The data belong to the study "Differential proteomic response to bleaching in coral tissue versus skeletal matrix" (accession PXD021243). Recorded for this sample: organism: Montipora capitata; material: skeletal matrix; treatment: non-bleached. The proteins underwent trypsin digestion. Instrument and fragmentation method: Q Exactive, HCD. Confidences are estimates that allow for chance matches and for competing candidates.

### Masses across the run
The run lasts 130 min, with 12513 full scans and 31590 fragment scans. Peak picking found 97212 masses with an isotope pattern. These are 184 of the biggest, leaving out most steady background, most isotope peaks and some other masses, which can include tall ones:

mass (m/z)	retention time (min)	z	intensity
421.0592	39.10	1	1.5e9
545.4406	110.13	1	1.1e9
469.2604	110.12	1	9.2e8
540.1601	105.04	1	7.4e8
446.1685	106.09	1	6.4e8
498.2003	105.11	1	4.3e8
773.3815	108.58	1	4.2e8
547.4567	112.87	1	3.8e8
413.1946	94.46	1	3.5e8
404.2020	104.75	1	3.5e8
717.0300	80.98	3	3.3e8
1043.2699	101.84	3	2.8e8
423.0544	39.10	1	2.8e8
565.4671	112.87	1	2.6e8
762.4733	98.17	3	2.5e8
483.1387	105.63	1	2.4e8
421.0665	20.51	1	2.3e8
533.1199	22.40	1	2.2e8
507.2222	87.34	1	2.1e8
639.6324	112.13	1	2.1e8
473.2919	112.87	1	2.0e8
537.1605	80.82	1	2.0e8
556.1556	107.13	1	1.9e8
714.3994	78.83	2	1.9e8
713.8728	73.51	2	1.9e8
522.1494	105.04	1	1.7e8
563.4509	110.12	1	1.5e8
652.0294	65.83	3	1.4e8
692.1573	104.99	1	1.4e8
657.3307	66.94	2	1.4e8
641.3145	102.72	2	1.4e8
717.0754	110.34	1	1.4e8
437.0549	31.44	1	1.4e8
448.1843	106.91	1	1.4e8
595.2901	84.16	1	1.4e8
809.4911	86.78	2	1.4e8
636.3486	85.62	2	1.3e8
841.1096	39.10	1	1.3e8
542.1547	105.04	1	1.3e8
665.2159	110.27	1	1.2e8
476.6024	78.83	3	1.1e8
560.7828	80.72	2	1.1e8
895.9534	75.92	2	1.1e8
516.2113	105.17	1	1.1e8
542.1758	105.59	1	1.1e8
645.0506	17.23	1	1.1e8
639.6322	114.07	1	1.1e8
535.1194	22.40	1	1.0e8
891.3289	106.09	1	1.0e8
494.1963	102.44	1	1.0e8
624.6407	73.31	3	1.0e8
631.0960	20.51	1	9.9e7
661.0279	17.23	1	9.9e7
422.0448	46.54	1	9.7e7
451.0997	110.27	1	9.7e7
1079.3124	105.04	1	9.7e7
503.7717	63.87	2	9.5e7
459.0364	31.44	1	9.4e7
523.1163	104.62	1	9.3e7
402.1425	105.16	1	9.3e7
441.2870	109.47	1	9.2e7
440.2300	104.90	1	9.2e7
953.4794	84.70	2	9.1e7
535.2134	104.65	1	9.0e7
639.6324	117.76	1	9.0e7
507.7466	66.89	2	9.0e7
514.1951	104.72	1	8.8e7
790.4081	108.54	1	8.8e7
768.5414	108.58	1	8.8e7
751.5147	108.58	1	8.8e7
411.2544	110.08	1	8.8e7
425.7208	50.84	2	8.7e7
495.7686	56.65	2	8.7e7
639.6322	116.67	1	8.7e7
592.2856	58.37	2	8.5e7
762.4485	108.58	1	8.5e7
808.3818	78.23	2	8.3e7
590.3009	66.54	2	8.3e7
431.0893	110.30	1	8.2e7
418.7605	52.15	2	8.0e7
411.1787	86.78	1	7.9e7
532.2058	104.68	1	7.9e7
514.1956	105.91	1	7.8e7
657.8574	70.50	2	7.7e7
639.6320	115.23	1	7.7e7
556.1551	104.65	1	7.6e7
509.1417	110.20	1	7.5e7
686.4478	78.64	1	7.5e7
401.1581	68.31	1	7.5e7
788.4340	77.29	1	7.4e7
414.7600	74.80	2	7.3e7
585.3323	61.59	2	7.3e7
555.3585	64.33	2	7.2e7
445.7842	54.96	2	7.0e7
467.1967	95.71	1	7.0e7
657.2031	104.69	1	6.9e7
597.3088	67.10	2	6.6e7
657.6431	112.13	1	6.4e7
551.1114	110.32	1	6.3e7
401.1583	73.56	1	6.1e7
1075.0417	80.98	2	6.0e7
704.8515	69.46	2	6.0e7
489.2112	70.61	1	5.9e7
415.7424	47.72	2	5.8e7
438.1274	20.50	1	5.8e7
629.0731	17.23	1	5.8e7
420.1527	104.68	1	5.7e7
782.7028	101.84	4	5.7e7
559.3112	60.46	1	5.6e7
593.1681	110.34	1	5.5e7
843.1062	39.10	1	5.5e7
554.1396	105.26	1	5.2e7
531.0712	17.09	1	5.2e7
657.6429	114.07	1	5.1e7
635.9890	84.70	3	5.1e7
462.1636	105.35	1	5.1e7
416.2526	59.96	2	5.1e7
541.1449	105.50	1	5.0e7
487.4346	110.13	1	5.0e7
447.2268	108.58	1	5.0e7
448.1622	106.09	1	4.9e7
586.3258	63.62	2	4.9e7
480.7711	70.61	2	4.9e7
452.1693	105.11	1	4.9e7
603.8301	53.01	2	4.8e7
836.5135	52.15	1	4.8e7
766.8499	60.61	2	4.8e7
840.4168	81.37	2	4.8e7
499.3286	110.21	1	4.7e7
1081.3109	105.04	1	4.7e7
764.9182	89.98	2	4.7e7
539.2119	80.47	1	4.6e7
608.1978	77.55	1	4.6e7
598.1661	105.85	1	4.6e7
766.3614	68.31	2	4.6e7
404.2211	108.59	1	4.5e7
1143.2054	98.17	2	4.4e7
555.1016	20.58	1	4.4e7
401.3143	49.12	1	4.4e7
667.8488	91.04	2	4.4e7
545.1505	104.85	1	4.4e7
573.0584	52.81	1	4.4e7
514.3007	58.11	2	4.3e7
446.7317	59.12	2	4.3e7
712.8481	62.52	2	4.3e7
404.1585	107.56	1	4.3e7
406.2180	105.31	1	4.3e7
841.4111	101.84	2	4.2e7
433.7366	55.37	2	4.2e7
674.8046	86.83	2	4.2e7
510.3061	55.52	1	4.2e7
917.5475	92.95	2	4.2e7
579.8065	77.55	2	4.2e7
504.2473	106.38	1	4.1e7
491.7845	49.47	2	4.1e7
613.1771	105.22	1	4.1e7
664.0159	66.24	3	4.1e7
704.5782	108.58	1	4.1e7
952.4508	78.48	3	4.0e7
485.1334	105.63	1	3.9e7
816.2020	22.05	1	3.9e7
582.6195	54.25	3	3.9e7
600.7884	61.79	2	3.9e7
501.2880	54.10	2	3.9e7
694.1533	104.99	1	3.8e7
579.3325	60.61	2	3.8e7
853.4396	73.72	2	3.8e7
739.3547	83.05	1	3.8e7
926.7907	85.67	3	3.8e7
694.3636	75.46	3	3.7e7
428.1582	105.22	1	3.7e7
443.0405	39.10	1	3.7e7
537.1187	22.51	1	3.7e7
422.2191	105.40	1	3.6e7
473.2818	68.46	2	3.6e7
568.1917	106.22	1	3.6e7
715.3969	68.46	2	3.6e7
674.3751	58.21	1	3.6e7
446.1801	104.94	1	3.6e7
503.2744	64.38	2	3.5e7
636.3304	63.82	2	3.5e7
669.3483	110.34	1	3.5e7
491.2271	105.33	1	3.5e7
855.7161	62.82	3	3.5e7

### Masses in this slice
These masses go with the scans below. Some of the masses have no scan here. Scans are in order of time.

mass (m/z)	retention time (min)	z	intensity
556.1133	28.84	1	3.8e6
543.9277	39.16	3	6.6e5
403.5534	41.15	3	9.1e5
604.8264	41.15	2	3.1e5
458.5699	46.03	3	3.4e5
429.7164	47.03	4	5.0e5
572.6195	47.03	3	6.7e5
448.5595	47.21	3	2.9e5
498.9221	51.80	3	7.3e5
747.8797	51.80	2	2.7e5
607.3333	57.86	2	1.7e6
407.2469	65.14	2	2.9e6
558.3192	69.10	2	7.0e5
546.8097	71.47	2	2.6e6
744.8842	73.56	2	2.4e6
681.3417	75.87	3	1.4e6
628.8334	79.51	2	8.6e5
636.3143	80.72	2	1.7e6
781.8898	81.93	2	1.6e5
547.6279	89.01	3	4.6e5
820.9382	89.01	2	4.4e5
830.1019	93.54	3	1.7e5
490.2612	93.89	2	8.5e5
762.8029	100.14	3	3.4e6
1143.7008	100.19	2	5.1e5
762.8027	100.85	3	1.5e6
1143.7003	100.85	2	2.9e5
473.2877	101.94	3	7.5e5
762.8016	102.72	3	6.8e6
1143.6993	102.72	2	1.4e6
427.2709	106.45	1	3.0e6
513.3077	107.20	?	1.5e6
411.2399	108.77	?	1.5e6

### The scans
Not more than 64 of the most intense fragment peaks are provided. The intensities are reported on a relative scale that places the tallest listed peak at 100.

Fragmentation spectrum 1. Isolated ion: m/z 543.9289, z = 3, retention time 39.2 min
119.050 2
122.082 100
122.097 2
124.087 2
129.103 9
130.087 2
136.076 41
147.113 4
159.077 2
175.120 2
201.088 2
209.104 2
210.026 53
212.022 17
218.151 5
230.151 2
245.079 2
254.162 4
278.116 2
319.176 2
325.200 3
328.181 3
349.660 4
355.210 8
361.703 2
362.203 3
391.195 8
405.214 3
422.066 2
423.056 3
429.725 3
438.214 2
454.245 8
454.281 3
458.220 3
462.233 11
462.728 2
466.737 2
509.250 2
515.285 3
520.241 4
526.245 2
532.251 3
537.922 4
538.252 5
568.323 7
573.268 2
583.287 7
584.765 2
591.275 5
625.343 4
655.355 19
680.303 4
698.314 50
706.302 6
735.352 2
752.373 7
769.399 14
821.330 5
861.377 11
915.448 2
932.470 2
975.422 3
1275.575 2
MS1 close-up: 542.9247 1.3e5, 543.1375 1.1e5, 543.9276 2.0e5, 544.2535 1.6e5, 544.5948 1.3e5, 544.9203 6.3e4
ID: RPAEEDYNSNVHAK [99%]
Fragment annotation: y1-H2O 129.103; y1-NH3 130.087; imm Y 136.076; y1 147.113; int AE 201.088; int HA 209.104; y2 218.151; int ED 245.079; b2 254.162; int YN 278.116; y6-H2O++ 319.176; b3 325.200; y6++ 328.181; b6++ 349.660; y3 355.210; int SNVH 438.214; b4 454.245; y4 454.281; y8-NH3++ 458.220; y8++ 466.737; p-H2O+++ 537.922; p-NH3+++ 538.252; y5 568.323; b5 583.287; y6 655.355; b6-H2O 680.303; b6 698.314; y7-NH3 752.373; y7 769.399; b7 861.377; y8 932.470; b8 975.422; b11 1275.575

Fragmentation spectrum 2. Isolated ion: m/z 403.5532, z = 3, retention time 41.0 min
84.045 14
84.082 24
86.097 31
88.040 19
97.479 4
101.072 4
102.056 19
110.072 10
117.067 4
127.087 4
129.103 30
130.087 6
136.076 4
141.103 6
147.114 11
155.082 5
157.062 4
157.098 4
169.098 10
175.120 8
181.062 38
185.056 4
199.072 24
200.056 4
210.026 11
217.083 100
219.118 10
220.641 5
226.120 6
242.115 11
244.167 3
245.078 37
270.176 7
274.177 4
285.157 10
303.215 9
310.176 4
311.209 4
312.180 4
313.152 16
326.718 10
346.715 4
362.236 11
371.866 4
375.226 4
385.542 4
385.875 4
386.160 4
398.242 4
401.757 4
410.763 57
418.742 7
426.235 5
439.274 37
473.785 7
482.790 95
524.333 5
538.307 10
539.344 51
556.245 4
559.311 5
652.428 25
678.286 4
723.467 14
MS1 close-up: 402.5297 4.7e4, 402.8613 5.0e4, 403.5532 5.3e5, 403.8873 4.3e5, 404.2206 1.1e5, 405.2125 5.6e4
ID: DESGPAIVHRK [99%]
Fragment annotation: imm E-H2O 84.045; imm K-NH3 84.082; imm L/I 86.097; a1 88.040; imm E 102.056; imm H 110.072; int GP-CO 127.087; y1-H2O 129.103; y1-NH3 130.087; int PA-CO 141.103; y1 147.114; int GP 155.082; int PA 169.098; a2 217.083; y3++ 220.641; int GPA 226.120; int SGP 242.115; b2 245.078; y4++ 270.176; y2 303.215; int SGPA 313.152; y5++ 326.718; y6++ 362.236; y7++ 410.763; y8++ 439.274; y9-H2O++ 473.785; y9++ 482.790; y10-H2O++ 538.307; y4 539.344; y5 652.428; y6 723.467

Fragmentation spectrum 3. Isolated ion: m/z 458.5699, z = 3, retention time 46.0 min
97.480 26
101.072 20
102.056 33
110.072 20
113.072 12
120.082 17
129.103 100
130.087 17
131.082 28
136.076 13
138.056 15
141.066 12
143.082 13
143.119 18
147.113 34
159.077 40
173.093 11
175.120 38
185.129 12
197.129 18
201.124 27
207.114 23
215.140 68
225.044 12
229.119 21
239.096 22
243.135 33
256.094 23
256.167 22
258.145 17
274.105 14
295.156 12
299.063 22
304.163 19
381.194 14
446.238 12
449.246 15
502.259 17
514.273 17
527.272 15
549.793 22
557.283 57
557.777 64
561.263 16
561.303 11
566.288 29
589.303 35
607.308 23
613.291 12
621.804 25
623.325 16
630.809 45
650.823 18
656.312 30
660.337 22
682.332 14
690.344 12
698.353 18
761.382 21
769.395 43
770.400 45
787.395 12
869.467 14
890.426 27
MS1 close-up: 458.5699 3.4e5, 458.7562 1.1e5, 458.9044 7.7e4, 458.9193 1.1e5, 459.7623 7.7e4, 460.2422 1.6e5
ID: LEQLEAEKEER [99%]
Fragment annotation: imm Q 101.072; imm E 102.056; y1 175.120; a2 215.140; b2 243.135; y2 304.163; y6++ 381.194; y8++ 502.259; y9-H2O++ 557.283; y9-NH3++ 557.777; y4 561.303; y9++ 566.288; y10-H2O++ 621.804; y10++ 630.809; y5 690.344; y6 761.382; y7 890.426

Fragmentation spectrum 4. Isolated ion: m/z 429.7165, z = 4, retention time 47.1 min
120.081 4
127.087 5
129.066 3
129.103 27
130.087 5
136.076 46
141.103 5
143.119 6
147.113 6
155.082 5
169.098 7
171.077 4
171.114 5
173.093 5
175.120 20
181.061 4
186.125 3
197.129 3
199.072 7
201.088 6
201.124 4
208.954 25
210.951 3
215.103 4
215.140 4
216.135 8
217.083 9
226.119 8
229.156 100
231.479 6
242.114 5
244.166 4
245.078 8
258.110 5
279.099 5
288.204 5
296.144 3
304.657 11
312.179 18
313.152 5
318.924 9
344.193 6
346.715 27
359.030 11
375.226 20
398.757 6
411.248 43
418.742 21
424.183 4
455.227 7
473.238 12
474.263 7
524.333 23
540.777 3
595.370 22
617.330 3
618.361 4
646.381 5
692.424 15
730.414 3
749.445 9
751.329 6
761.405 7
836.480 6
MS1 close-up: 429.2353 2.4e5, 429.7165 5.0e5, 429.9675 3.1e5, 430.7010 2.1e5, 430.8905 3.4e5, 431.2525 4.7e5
ID: SKQEYDESGPAIVHR [99%]
Fragment annotation: int GP-CO 127.087; imm Y 136.076; int PA-CO 141.103; int GP 155.082; int PA 169.098; y1 175.120; int ES-H2O 199.072; b2 216.135; int ES 217.083; int GPA 226.119; y6+++ 231.479; int SGP 242.114; int DE 245.078; int QE 258.110; int YD 279.099; y2 312.179; int SGPA 313.152; b3 344.193; y6++ 346.715; y7++ 375.226; y3 411.248; y8++ 418.742; b4-H2O 455.227; b4 473.238; y9-H2O++ 474.263; y4 524.333; y10++ 540.777; y5 595.370; y6 692.424; y7 749.445; b6 751.329; y8 836.480

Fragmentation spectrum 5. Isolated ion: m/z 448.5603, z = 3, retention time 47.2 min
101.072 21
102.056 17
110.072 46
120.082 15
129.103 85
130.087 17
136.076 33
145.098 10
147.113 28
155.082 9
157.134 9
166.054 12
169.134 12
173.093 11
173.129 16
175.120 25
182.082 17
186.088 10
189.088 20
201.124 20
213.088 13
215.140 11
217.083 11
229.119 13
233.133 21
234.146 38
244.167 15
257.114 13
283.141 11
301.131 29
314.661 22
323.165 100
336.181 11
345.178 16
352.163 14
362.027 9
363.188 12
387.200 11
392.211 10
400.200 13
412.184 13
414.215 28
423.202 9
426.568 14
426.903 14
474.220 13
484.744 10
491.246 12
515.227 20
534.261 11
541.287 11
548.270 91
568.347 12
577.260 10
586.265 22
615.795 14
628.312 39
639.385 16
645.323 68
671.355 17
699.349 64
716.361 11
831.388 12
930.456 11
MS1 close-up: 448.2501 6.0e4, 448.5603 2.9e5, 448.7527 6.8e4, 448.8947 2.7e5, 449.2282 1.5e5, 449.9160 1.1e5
ID: IYHVDAPGQESK [99%]
Fragment annotation: imm Q 101.072; imm E 102.056; imm H 110.072; y1-H2O 129.103; y1-NH3 130.087; imm Y 136.076; y1 147.113; int PG 155.082; y3-H2O++ 173.093; int GQ 186.088; int ES-CO 189.088; int ES 217.083; y2 234.146; int PGQ 283.141; int YH 301.131; b5++ 314.661; y6++ 323.165; y3-H2O 345.178; int HVD 352.163; y3 363.188; int YHV 400.200; int PGQE 412.184; b3 414.215; int HVDA 423.202; y4-NH3 474.220; y4 491.246; int YHVD 515.227; y10++ 534.261; y5 548.270; y11++ 615.795; b5 628.312; y6 645.323; a6 671.355; b6 699.349; y7 716.361; y8 831.388; y9 930.456

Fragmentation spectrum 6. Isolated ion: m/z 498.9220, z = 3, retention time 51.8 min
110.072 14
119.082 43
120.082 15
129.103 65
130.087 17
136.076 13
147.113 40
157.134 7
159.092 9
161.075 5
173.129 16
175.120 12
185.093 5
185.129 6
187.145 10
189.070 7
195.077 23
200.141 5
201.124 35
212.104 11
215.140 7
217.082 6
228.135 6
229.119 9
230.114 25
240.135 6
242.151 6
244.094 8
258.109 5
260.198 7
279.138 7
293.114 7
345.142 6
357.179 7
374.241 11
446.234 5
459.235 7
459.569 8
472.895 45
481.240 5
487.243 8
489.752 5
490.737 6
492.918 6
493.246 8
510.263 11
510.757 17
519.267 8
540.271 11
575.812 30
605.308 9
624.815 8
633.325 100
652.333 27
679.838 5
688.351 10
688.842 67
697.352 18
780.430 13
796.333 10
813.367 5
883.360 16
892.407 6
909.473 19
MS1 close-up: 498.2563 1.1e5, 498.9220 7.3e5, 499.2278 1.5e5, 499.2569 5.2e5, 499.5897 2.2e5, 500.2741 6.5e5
ID: TQDLQEKYDNLK [99%]
Fragment annotation: y1-H2O 129.103; y1-NH3 130.087; imm Y 136.076; y1 147.113; int NL-CO 200.141; int DL-CO 201.124; b2-H2O 212.104; int NL 228.135; int DL 229.119; b2 230.114; int LQ 242.151; int QD 244.094; int QE 258.109; y2 260.198; b3 345.142; int QDL 357.179; y3 374.241; y7-H2O++ 446.234; p-H2O+++ 492.918; p-NH3+++ 493.246; y8-H2O++ 510.263; y8-NH3++ 510.757; y8++ 519.267; y9++ 575.812; y10-NH3++ 624.815; y10++ 633.325; y5 652.333; y11-H2O++ 688.351; y11-NH3++ 688.842; y11++ 697.352; y6 780.430; y7 909.473

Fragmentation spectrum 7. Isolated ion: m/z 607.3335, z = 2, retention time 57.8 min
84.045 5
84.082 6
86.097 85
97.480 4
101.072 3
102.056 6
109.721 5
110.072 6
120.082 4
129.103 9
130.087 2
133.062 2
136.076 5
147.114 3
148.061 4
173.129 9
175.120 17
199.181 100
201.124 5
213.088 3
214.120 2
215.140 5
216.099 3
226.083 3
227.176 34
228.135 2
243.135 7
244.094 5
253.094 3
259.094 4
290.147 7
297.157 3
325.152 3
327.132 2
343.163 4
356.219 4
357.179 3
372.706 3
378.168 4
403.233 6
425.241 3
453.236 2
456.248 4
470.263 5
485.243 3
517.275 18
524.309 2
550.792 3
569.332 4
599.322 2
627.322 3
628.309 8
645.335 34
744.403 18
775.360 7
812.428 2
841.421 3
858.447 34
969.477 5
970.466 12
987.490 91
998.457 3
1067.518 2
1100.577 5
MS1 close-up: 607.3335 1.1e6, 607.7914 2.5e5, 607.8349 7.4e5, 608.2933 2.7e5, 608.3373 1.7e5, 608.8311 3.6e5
ID: LIENVQNLDR [99%]
Fragment annotation: imm E-H2O 84.045; imm L/I 86.097; imm Q 101.072; imm E 102.056; y1 175.120; a2 199.181; int NV 214.120; int IE-CO 215.140; int EN-CO 216.099; int EN-H2O 226.083; b2 227.176; int VQ 228.135; int IE 243.135; int EN 244.094; y2 290.147; int ENV-H2O 325.152; int ENV 343.163; b3 356.219; int IEN 357.179; y6++ 372.706; y3 403.233; b4-NH3 453.236; int IENV 456.248; b4 470.263; y8-H2O++ 485.243; y4 517.275; y9++ 550.792; b5 569.332; y5-H2O 627.322; y5-NH3 628.309; y5 645.335; y6 744.403; y7-NH3 841.421; y7 858.447; y8-H2O 969.477; y8-NH3 970.466; y8 987.490; y9 1100.577

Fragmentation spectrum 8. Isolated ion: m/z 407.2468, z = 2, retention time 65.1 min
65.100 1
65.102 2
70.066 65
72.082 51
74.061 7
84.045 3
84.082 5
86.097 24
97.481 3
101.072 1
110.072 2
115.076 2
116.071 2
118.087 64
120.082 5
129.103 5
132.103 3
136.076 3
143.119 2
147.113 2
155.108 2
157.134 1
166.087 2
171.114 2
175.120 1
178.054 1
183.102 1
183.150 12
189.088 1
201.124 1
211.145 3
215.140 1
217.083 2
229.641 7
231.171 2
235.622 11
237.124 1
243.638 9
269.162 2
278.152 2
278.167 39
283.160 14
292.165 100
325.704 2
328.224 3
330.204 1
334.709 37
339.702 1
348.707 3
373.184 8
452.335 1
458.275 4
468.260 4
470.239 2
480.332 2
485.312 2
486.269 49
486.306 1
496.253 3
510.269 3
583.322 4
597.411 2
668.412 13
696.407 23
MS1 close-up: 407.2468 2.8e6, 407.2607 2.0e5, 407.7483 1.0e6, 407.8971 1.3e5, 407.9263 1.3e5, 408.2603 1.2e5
ID: TDRLPIV [90%]
Fragment annotation: imm P 70.066; imm V 72.082; a1 74.061; imm L/I 86.097; y1 118.087; int LP-CO 183.150; a2 189.088; int LP 211.145; b2 217.083; y2 231.171; b4++ 243.638; b5-H2O++ 283.160; b5++ 292.165; y3 328.224; b6-H2O++ 339.702; b6++ 348.707; b3 373.184; a4 458.275; b4-H2O 468.260; int RLPI 480.332; b4 486.269; b5 583.322; y5 597.411; a6 668.412; b6 696.407

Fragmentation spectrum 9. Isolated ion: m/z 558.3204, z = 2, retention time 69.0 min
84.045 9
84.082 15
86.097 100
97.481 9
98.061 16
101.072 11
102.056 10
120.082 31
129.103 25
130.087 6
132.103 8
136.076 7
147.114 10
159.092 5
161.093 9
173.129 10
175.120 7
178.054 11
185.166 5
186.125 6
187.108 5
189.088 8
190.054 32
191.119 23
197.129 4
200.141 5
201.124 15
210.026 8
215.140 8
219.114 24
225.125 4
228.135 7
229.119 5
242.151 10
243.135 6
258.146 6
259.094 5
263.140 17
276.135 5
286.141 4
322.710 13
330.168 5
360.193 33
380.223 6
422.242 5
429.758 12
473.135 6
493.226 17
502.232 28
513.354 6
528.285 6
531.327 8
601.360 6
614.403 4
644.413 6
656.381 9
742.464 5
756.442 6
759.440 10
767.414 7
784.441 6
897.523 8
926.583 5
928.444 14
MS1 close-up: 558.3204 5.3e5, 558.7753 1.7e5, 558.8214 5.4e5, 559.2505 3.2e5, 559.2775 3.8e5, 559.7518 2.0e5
ID: AFIQKPAPPF [99%]
Fragment annotation: imm Q-NH3 84.045; imm K-NH3 84.082; imm L/I 86.097; imm Q 101.072; imm F 120.082; a2 191.119; b2 219.114; y2 263.140; y3 360.193; y5 528.285; y6 656.381; b7 756.442; y7-NH3 767.414; y7 784.441; y8 897.523

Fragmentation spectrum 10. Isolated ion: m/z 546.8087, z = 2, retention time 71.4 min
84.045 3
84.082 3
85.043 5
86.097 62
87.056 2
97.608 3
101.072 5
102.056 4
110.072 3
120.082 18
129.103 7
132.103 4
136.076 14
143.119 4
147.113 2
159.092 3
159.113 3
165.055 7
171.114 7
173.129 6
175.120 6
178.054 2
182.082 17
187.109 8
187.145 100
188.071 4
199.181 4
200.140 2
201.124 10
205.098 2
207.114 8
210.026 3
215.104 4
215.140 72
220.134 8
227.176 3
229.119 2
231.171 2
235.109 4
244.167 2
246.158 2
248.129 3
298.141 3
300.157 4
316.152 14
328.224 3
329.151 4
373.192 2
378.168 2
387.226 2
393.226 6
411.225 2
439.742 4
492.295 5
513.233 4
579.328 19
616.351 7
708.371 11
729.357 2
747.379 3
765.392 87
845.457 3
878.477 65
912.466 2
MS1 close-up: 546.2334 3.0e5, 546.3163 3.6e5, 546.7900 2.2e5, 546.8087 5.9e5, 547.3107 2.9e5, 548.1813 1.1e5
ID: TLIGESVFAR [99%]
Fragment annotation: imm E-H2O 84.045; imm L/I 86.097; imm E 102.056; imm F 120.082; int IG-CO 143.119; int SV-CO 159.113; int IG 171.114; y1 175.120; int SV 187.109; a2 187.145; int LI-CO 199.181; b2 215.140; int LI 227.176; y2 246.158; int ESV-H2O 298.141; int IGE 300.157; int ESV 316.152; b3 328.224; y3 393.226; y8++ 439.742; y4 492.295; y5 579.328; y6 708.371; y7-H2O 747.379; y7 765.392; y8 878.477

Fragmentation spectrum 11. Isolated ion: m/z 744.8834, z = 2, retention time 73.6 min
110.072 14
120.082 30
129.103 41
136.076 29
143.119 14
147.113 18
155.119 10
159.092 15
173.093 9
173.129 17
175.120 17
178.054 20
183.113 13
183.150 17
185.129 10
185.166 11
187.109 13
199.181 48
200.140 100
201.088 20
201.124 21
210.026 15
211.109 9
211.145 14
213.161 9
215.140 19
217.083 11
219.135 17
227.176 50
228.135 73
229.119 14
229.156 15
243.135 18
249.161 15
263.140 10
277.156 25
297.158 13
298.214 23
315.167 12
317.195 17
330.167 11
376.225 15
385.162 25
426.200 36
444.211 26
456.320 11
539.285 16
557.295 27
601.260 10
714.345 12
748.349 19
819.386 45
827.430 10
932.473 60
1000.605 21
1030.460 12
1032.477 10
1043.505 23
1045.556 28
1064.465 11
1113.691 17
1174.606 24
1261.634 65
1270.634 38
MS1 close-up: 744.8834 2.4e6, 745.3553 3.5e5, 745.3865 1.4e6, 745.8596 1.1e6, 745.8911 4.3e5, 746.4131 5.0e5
ID: NLSEILADREEIS [99%]
Fragment annotation: int LA 185.129; int IL-CO 199.181; a2 200.140; y2-H2O 201.124; b2-NH3 211.109; int EI-CO 215.140; int SE 217.083; y2 219.135; int IL 227.176; b2 228.135; int EI 243.135; b3-H2O 297.158; int ILA 298.214; b3 315.167; y3-H2O 330.167; b4-H2O 426.200; b4 444.211; b5-H2O 539.285; b5 557.295; y6 748.349; y7 819.386; y8 932.473; y9 1045.556; y10 1174.606; y11 1261.634; b11 1270.634

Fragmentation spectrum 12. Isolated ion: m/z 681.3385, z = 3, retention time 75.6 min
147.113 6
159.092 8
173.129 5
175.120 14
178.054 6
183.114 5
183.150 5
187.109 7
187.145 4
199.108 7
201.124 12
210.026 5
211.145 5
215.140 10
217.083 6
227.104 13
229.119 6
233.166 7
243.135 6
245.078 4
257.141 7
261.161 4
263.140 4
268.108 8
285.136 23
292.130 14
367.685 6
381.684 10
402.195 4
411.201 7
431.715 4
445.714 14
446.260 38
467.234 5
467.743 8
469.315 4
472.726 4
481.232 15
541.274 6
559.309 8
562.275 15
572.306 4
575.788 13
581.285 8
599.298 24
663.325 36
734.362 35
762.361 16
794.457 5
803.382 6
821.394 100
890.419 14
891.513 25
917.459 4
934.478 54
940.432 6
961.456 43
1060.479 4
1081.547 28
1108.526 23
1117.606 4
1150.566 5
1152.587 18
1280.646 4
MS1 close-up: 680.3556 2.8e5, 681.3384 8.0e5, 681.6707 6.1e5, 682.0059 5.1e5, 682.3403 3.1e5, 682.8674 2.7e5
ID: FHGGTVYQAFLSATSYHR [99%]
Fragment annotation: int TV-CO 173.129; y1 175.120; int TV-H2O 183.114; int TV 201.124; int FL-CO 233.166; a2 257.141; int FL 261.161; int VY 263.140; b2 285.136; int YQ 292.130; y6++ 367.685; b7++ 381.684; y7-H2O++ 402.195; y7++ 411.201; b8++ 445.714; y8++ 467.743; b9++ 481.232; y9++ 541.274; y4 562.275; b6-H2O 581.285; b6 599.298; y5 663.325; y6 734.362; b7 762.361; y7-H2O 803.382; y7 821.394; b8 890.419; y8-NH3 917.459; y8 934.478; b9 961.456; y9 1081.547; b10 1108.526; y10 1152.587; y11 1280.646

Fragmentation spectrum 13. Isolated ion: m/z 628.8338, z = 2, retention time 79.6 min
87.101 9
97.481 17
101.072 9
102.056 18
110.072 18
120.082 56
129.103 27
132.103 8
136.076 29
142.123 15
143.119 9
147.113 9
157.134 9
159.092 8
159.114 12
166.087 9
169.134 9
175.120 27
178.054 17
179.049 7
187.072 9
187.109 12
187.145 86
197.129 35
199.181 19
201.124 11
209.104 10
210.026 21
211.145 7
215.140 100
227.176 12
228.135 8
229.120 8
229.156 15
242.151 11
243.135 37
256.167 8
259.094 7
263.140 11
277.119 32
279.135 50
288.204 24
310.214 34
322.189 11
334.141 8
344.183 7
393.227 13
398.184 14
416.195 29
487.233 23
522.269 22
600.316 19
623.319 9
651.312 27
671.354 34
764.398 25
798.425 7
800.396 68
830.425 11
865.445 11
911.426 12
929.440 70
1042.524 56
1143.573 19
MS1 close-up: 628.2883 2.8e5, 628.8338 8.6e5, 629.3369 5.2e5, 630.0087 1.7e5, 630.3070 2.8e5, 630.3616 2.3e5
ID: ITIEEALAHPY [99%]
Fragment annotation: imm E 102.056; imm H 110.072; imm Y 136.076; a2 187.145; b2-H2O 197.129; int AH 209.104; b2 215.140; int IE 243.135; int ALA 256.167; int EE 259.094; y2 279.135; b3-H2O 310.214; int LAH 322.189; int TIE 344.183; int ALAH 393.227; y3-H2O 398.184; y3 416.195; y4 487.233; y5 600.316; y6 671.354; y7 800.396; y8-H2O 911.426; y8 929.440; y9 1042.524; y10 1143.573

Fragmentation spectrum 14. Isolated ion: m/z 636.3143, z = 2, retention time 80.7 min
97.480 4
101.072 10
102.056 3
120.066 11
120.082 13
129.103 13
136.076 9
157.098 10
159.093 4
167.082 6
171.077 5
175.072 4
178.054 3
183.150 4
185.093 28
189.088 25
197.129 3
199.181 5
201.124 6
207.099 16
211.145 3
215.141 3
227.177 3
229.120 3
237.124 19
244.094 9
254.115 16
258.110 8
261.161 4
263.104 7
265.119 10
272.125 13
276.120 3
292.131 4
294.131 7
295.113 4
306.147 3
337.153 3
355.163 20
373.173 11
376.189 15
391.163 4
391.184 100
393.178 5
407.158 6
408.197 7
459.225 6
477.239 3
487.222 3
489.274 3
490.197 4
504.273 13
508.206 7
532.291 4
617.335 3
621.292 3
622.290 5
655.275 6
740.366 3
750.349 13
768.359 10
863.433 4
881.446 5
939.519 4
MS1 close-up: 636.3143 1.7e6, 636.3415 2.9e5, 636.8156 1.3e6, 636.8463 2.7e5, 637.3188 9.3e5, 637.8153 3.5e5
ID: TYQDFLIPSST [99%]
Fragment annotation: imm Q 101.072; y1-H2O 102.056; y1 120.066; imm F 120.082; imm Y 136.076; int PS-CO 157.098; int PS-H2O 167.082; int SS 175.072; int IP-CO 183.150; int PS 185.093; y2-H2O 189.088; int LI-CO 199.181; y2 207.099; int IP 211.145; int LI 227.177; a2 237.124; int QD 244.094; int PSS-H2O 254.115; int FL 261.161; int DF 263.104; b2 265.119; int PSS 272.125; y3-H2O 276.120; int YQ 292.131; y3 294.131; y4-H2O 373.173; int DFL 376.189; int QDF 391.163; y4 391.184; b3 393.178; int YQD 407.158; int DFLI 489.274; b4-H2O 490.197; y5 504.273; b4 508.206; b5 655.275; a6 740.366; b6-H2O 750.349; b6 768.359; b7-H2O 863.433; b7 881.446

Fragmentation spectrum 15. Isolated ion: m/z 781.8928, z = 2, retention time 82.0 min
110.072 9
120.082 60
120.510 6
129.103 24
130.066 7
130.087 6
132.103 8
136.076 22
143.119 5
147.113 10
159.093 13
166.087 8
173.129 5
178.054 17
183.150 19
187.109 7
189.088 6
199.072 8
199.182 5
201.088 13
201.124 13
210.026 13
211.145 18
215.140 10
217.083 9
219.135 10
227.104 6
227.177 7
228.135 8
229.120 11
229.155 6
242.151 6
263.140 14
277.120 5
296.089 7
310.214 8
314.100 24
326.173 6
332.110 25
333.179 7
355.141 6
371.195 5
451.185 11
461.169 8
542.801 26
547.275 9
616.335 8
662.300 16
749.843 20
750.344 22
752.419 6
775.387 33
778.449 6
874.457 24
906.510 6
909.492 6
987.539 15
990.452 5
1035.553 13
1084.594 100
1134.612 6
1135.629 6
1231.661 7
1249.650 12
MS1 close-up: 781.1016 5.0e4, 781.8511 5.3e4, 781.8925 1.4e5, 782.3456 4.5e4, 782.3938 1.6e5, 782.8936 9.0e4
ID: ESDFPLVLDVDGEK [90%]
Fragment annotation: imm F 120.082; y1-H2O 129.103; y1-NH3 130.087; y1 147.113; int PL-CO 183.150; a2 189.088; b2-H2O 199.072; int LD-CO 201.124; int PL 211.145; b2 217.083; int LD 229.120; int PLV 310.214; b3-H2O 314.100; b3 332.110; y3 333.179; b4-H2O 461.169; y10++ 542.801; y5 547.275; y11++ 616.335; y6 662.300; y7 775.387; y8 874.457; y9 987.539; y10 1084.594; y11 1231.661

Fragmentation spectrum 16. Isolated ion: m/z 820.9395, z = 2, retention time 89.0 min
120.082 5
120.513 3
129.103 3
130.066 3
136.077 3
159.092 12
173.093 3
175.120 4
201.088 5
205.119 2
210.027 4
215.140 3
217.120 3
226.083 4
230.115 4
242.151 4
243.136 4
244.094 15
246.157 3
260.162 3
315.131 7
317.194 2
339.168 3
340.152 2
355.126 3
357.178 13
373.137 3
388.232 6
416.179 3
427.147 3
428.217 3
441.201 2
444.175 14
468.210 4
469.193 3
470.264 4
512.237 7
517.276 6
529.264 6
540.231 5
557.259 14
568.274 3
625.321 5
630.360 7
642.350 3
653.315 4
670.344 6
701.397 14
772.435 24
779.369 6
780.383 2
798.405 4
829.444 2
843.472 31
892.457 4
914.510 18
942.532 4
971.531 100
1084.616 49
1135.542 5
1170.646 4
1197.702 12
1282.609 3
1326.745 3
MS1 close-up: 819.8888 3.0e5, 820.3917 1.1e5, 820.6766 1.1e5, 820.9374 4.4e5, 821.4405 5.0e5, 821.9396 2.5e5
ID: AENELLGAAAAIEAAAR [99%]
Fragment annotation: a2 173.093; y1 175.120; b2 201.088; int EL-CO 215.140; int EN-H2O 226.083; int LGA 242.151; int EL 243.136; int EN 244.094; y2 246.157; b3 315.131; y3 317.194; int NEL-H2O 339.168; int ENE-H2O 355.126; int NEL 357.178; int ENE 373.137; y4 388.232; a4 416.179; b4-NH3 427.147; b4 444.175; int NELL 470.264; y5 517.276; a5 529.264; b5-NH3 540.231; b5 557.259; y6 630.360; a6 642.350; b6-NH3 653.315; b6 670.344; y7 701.397; y8 772.435; b8 798.405; y9 843.472; y10 914.510; y11 971.531; y12 1084.616; y13 1197.702; y14 1326.745

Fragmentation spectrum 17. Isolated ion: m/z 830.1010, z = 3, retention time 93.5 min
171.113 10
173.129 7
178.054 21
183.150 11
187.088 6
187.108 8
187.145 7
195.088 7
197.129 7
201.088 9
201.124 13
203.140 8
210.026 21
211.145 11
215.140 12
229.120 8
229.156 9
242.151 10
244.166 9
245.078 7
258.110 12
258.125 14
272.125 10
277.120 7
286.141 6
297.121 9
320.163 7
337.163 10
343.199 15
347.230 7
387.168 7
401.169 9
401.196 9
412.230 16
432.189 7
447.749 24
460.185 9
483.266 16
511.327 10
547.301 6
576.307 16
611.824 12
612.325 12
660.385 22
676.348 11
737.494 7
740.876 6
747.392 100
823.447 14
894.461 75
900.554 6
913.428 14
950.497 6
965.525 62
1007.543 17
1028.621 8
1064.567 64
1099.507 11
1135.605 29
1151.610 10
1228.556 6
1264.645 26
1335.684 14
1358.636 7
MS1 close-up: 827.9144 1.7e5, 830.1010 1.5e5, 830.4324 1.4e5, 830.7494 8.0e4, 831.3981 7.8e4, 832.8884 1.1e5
ID: not identified

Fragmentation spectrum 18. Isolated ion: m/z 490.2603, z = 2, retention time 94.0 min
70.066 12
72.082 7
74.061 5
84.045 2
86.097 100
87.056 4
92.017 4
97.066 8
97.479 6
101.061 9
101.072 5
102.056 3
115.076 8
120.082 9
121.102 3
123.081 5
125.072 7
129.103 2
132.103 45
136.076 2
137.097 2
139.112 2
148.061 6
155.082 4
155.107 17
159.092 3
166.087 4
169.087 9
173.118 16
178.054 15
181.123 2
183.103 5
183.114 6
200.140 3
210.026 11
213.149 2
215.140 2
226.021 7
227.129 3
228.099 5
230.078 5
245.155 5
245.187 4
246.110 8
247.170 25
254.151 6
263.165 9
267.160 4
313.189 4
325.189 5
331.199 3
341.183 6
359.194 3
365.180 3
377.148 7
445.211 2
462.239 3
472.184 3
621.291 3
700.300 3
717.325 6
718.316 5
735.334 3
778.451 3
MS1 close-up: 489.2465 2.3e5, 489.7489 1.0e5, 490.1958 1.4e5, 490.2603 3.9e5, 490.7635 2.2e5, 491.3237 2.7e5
ID: SGTIFDNIL [65%]; alternatively SGTIFDNII [35%]
The sequence fits with Ile and with Leu.
Fragment annotation for the first candidate: imm T 74.061; imm L/I 86.097; imm N 87.056; imm F 120.082; y1 132.103; b3-H2O 228.099; y2 245.187; b3 246.110; a4 331.199; b4-H2O 341.183; b4 359.194; int FDN 377.148; b6 621.291; b7-H2O 717.325; b7 735.334

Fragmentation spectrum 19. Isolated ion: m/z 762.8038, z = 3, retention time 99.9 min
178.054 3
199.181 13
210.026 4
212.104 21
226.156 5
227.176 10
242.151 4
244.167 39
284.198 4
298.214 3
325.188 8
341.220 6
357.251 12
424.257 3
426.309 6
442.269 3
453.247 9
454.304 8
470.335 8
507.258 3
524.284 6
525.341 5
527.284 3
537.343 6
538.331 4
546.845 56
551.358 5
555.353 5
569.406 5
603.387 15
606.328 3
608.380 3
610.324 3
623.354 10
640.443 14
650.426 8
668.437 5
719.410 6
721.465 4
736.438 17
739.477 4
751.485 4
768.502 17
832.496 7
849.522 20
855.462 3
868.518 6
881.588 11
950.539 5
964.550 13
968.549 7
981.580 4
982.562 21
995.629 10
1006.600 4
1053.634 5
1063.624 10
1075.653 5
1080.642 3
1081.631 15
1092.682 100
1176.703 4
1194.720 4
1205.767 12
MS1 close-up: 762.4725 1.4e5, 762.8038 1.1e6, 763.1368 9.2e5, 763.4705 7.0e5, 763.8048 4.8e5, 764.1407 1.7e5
ID: LLAGVTIAQ(+0.98)GGVLPNIQAVLLPK [98%]
Fragment annotation: a2 199.181; int PN 212.104; y2-H2O 226.156; b2 227.176; int IQ 242.151; y2 244.167; int AVL 284.198; b3 298.214; int LPN 325.188; int LAGV 341.220; y3 357.251; int VLPN 424.257; a5 426.309; int PNIQ 453.247; b5 454.304; y4 470.335; int PNIQA 524.284; b6-H2O 537.343; y10-NH3++ 538.331; y10++ 546.845; b6 555.353; y5 569.406; y11++ 603.387; int PNIQAV 623.354; y6 640.443; b7-H2O 650.426; b7 668.437; b8-H2O 721.465; b8 739.477; y7 768.502; b9 868.518; y8 881.588; b11-H2O 964.550; b11 982.562; y9 995.629; a12 1053.634; b12-H2O 1063.624; y10-NH3 1075.653; b12 1081.631; y10 1092.682; b13-H2O 1176.703; b13 1194.720; y11 1205.767

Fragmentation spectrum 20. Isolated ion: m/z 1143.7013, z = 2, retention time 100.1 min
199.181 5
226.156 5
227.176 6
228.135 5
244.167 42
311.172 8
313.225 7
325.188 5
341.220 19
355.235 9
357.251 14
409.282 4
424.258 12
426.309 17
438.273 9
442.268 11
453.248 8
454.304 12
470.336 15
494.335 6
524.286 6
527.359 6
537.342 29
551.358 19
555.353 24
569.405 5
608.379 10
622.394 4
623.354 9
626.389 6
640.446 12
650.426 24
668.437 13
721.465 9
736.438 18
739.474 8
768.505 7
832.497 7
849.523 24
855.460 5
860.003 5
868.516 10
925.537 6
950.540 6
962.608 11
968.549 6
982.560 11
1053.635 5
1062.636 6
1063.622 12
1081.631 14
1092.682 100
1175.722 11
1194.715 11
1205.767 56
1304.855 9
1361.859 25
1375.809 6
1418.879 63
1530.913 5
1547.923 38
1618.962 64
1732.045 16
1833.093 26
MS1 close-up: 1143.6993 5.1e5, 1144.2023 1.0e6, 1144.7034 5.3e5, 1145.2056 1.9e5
Same neutral mass as scan 19, in a different charge state and at about the same time. Recurring here: scan 19's y2, y3, y4, y5, y6, y7, y10 and y11.
ID: LLAGVTIAQ(+0.98)GGVLPNIQAVLLPK [99%]
Fragment annotation: a2 199.181; y2-H2O 226.156; b2 227.176; int NI 228.135; y2 244.167; int LPN 325.188; int LAGV 341.220; b4 355.235; y3 357.251; int VLPN 424.258; a5 426.309; int LPNI 438.273; int PNIQ 453.248; b5 454.304; y4 470.336; int PNIQA 524.286; a6 527.359; b6-H2O 537.342; b6 555.353; y5 569.405; int PNIQAV 623.354; y6 640.446; b7-H2O 650.426; b7 668.437; b8-H2O 721.465; b8 739.474; y7 768.505; b9 868.516; b10 925.537; b11 982.560; a12 1053.635; b12-H2O 1063.622; b12 1081.631; y10 1092.682; b13 1194.715; y11 1205.767; y13 1361.859; y14 1418.879; y15 1547.923; y16 1618.962; y17 1732.045; y18 1833.093

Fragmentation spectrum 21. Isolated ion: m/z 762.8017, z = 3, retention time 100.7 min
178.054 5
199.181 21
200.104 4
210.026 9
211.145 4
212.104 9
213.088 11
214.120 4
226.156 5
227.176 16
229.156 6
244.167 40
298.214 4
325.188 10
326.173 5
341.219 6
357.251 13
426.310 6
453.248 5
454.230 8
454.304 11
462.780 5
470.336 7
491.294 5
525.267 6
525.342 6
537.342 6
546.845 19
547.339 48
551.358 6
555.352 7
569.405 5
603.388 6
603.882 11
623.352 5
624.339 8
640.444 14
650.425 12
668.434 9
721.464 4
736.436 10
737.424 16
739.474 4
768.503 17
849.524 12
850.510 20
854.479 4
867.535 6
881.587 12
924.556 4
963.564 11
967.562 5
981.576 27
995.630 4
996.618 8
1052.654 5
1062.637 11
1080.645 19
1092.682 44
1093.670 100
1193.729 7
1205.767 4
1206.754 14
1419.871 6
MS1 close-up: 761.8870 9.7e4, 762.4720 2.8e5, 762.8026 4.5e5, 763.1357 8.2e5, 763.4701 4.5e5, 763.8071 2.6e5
The same neutral mass as scan 20, in a different charge state. A modification may sit on another residue here, which would move the fragments between the two sites. Recurring here: scan 20's b7, b8, y2, y3, y4, y5, y6 and y7.
ID: LLAGVTIAQGGVLPN(+0.98)IQAVLLPK [95%]
Fragment annotation: a2 199.181; int AQ 200.104; int LP 211.145; int PN(+0.98) 213.088; int GGV 214.120; y2-H2O 226.156; b2 227.176; y2 244.167; b3 298.214; int LPN(+0.98) 326.173; int LAGV 341.219; y3 357.251; a5 426.310; int PN(+0.98)IQ 454.230; b5 454.304; y4 470.336; int PN(+0.98)IQA 525.267; b6-H2O 537.342; y10++ 547.339; b6 555.352; y5 569.405; y11++ 603.882; int PN(+0.98)IQAV 624.339; y6 640.444; b7-H2O 650.425; b7 668.434; b8-H2O 721.464; b8 739.474; y7 768.503; b9-H2O 849.524; b9-NH3 850.510; b9 867.535; y8 881.587; b10 924.556; b11-H2O 963.564; b11 981.576; y9 996.618; a12 1052.654; b12-H2O 1062.637; b12 1080.645; y10 1093.670; b13 1193.729; y11 1206.754; y14 1419.871

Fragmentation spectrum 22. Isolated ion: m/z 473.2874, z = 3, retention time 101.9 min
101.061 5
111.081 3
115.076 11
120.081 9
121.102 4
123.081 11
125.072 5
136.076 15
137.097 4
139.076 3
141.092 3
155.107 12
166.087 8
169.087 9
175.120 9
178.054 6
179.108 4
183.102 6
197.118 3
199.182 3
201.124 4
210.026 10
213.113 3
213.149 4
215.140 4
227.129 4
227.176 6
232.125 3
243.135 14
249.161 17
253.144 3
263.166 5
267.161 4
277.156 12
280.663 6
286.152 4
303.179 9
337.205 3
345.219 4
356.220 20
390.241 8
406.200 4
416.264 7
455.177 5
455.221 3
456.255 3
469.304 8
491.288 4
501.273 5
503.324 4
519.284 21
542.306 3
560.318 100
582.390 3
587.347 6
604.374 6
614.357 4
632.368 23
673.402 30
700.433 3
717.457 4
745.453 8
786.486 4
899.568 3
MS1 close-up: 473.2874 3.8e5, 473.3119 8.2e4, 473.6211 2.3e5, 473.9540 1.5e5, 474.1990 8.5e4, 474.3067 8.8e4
ID: YILELLISGLQR [99%]
Fragment annotation: imm Y 136.076; y1 175.120; int IL-CO 199.182; int IS 201.124; int LE-CO 215.140; int IL 227.176; int LE 243.135; a2 249.161; b2 277.156; y5++ 280.663; y2-NH3 286.152; y2 303.179; y6++ 337.205; int ILE 356.220; b3 390.241; y3 416.264; y4-NH3 456.255; int ILEL 469.304; a4 491.288; b4-H2O 501.273; b4 519.284; y5-H2O 542.306; y5 560.318; a5 604.374; b5-H2O 614.357; b5 632.368; y6 673.402; a6 717.457; b6 745.453; y7 786.486; y8 899.568

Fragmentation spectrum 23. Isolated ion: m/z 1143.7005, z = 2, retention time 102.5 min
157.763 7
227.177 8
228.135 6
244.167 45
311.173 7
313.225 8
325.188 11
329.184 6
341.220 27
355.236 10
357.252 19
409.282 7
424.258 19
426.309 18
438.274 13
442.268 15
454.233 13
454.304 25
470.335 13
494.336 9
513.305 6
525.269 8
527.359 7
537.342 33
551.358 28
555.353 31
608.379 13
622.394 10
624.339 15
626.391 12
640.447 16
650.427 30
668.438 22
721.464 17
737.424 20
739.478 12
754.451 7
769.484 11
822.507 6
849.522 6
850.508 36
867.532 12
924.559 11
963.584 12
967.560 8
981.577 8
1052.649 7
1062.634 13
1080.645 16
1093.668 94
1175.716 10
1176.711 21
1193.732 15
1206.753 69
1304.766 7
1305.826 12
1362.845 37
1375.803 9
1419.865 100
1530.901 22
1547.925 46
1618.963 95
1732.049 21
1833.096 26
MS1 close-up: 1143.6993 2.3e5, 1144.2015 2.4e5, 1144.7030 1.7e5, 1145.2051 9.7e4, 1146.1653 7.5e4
Same precursor as scan 20, but 2 min later. A modification may sit on another residue here, which would move the fragments between the two sites. Shared peaks include scan 20's y2, y3, y4, y6, y15, y16, y17 and y18.
ID: LLAGVTIAQGGVLPNIQ(+0.98)AVLLPK [95%]
Fragment annotation: b2 227.177; int NI 228.135; y2 244.167; int LPN 325.188; int AGVT 329.184; int LAGV 341.220; b4 355.236; y3 357.252; int VLPN 424.258; a5 426.309; int LPNI 438.274; int PNIQ(+0.98) 454.233; b5 454.304; y4 470.335; int PNIQ(+0.98)A 525.269; a6 527.359; b6-H2O 537.342; b6 555.353; int PNIQ(+0.98)AV 624.339; y6 640.447; b7-H2O 650.427; b7 668.438; b8-H2O 721.464; b8 739.478; y7 769.484; b9-H2O 849.522; b9-NH3 850.508; b9 867.532; b10 924.559; b11 981.577; a12 1052.649; b12-H2O 1062.634; b12 1080.645; y10 1093.668; b13-H2O 1175.716; b13-NH3 1176.711; b13 1193.732; y11 1206.753; y12 1305.826; y13 1362.845; y14 1419.865; y15-NH3 1530.901; y15 1547.925; y16 1618.963; y17 1732.049; y18 1833.096

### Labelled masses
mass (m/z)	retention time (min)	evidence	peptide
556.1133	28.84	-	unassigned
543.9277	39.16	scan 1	RPAEEDYNSNVHAK
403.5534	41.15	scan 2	DESGPAIVHRK
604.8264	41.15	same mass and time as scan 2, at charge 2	DESGPAIVHRK
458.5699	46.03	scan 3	LEQLEAEKEER
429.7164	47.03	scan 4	SKQEYDESGPAIVHR
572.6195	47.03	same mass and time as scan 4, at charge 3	SKQEYDESGPAIVHR
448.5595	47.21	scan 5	IYHVDAPGQESK
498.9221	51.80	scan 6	TQDLQEKYDNLK
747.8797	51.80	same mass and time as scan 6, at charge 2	TQDLQEKYDNLK
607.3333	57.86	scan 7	LIENVQNLDR
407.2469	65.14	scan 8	TDRLPIV
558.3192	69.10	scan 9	AFIQKPAPPF
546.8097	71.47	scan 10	TLIGESVFAR
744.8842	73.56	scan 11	NLSEILADREEIS
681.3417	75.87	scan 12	FHGGTVYQAFLSATSYHR
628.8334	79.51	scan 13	ITIEEALAHPY
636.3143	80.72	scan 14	TYQDFLIPSST
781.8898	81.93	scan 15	ESDFPLVLDVDGEK
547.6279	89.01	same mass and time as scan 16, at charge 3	AENELLGAAAAIEAAAR
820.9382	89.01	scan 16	AENELLGAAAAIEAAAR
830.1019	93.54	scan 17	unassigned
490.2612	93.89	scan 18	SGTIFDNIL (I or L uncertain)
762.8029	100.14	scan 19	LLAGVTIAQ(+0.98)GGVLPNIQAVLLPK
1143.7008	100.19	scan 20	LLAGVTIAQ(+0.98)GGVLPNIQAVLLPK
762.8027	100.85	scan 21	LLAGVTIAQGGVLPN(+0.98)IQAVLLPK
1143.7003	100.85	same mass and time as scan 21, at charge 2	LLAGVTIAQGGVLPN(+0.98)IQAVLLPK
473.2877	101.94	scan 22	YILELLISGLQR
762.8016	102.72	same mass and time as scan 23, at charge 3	LLAGVTIAQGGVLPNIQ(+0.98)AVLLPK
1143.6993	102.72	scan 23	LLAGVTIAQGGVLPNIQ(+0.98)AVLLPK
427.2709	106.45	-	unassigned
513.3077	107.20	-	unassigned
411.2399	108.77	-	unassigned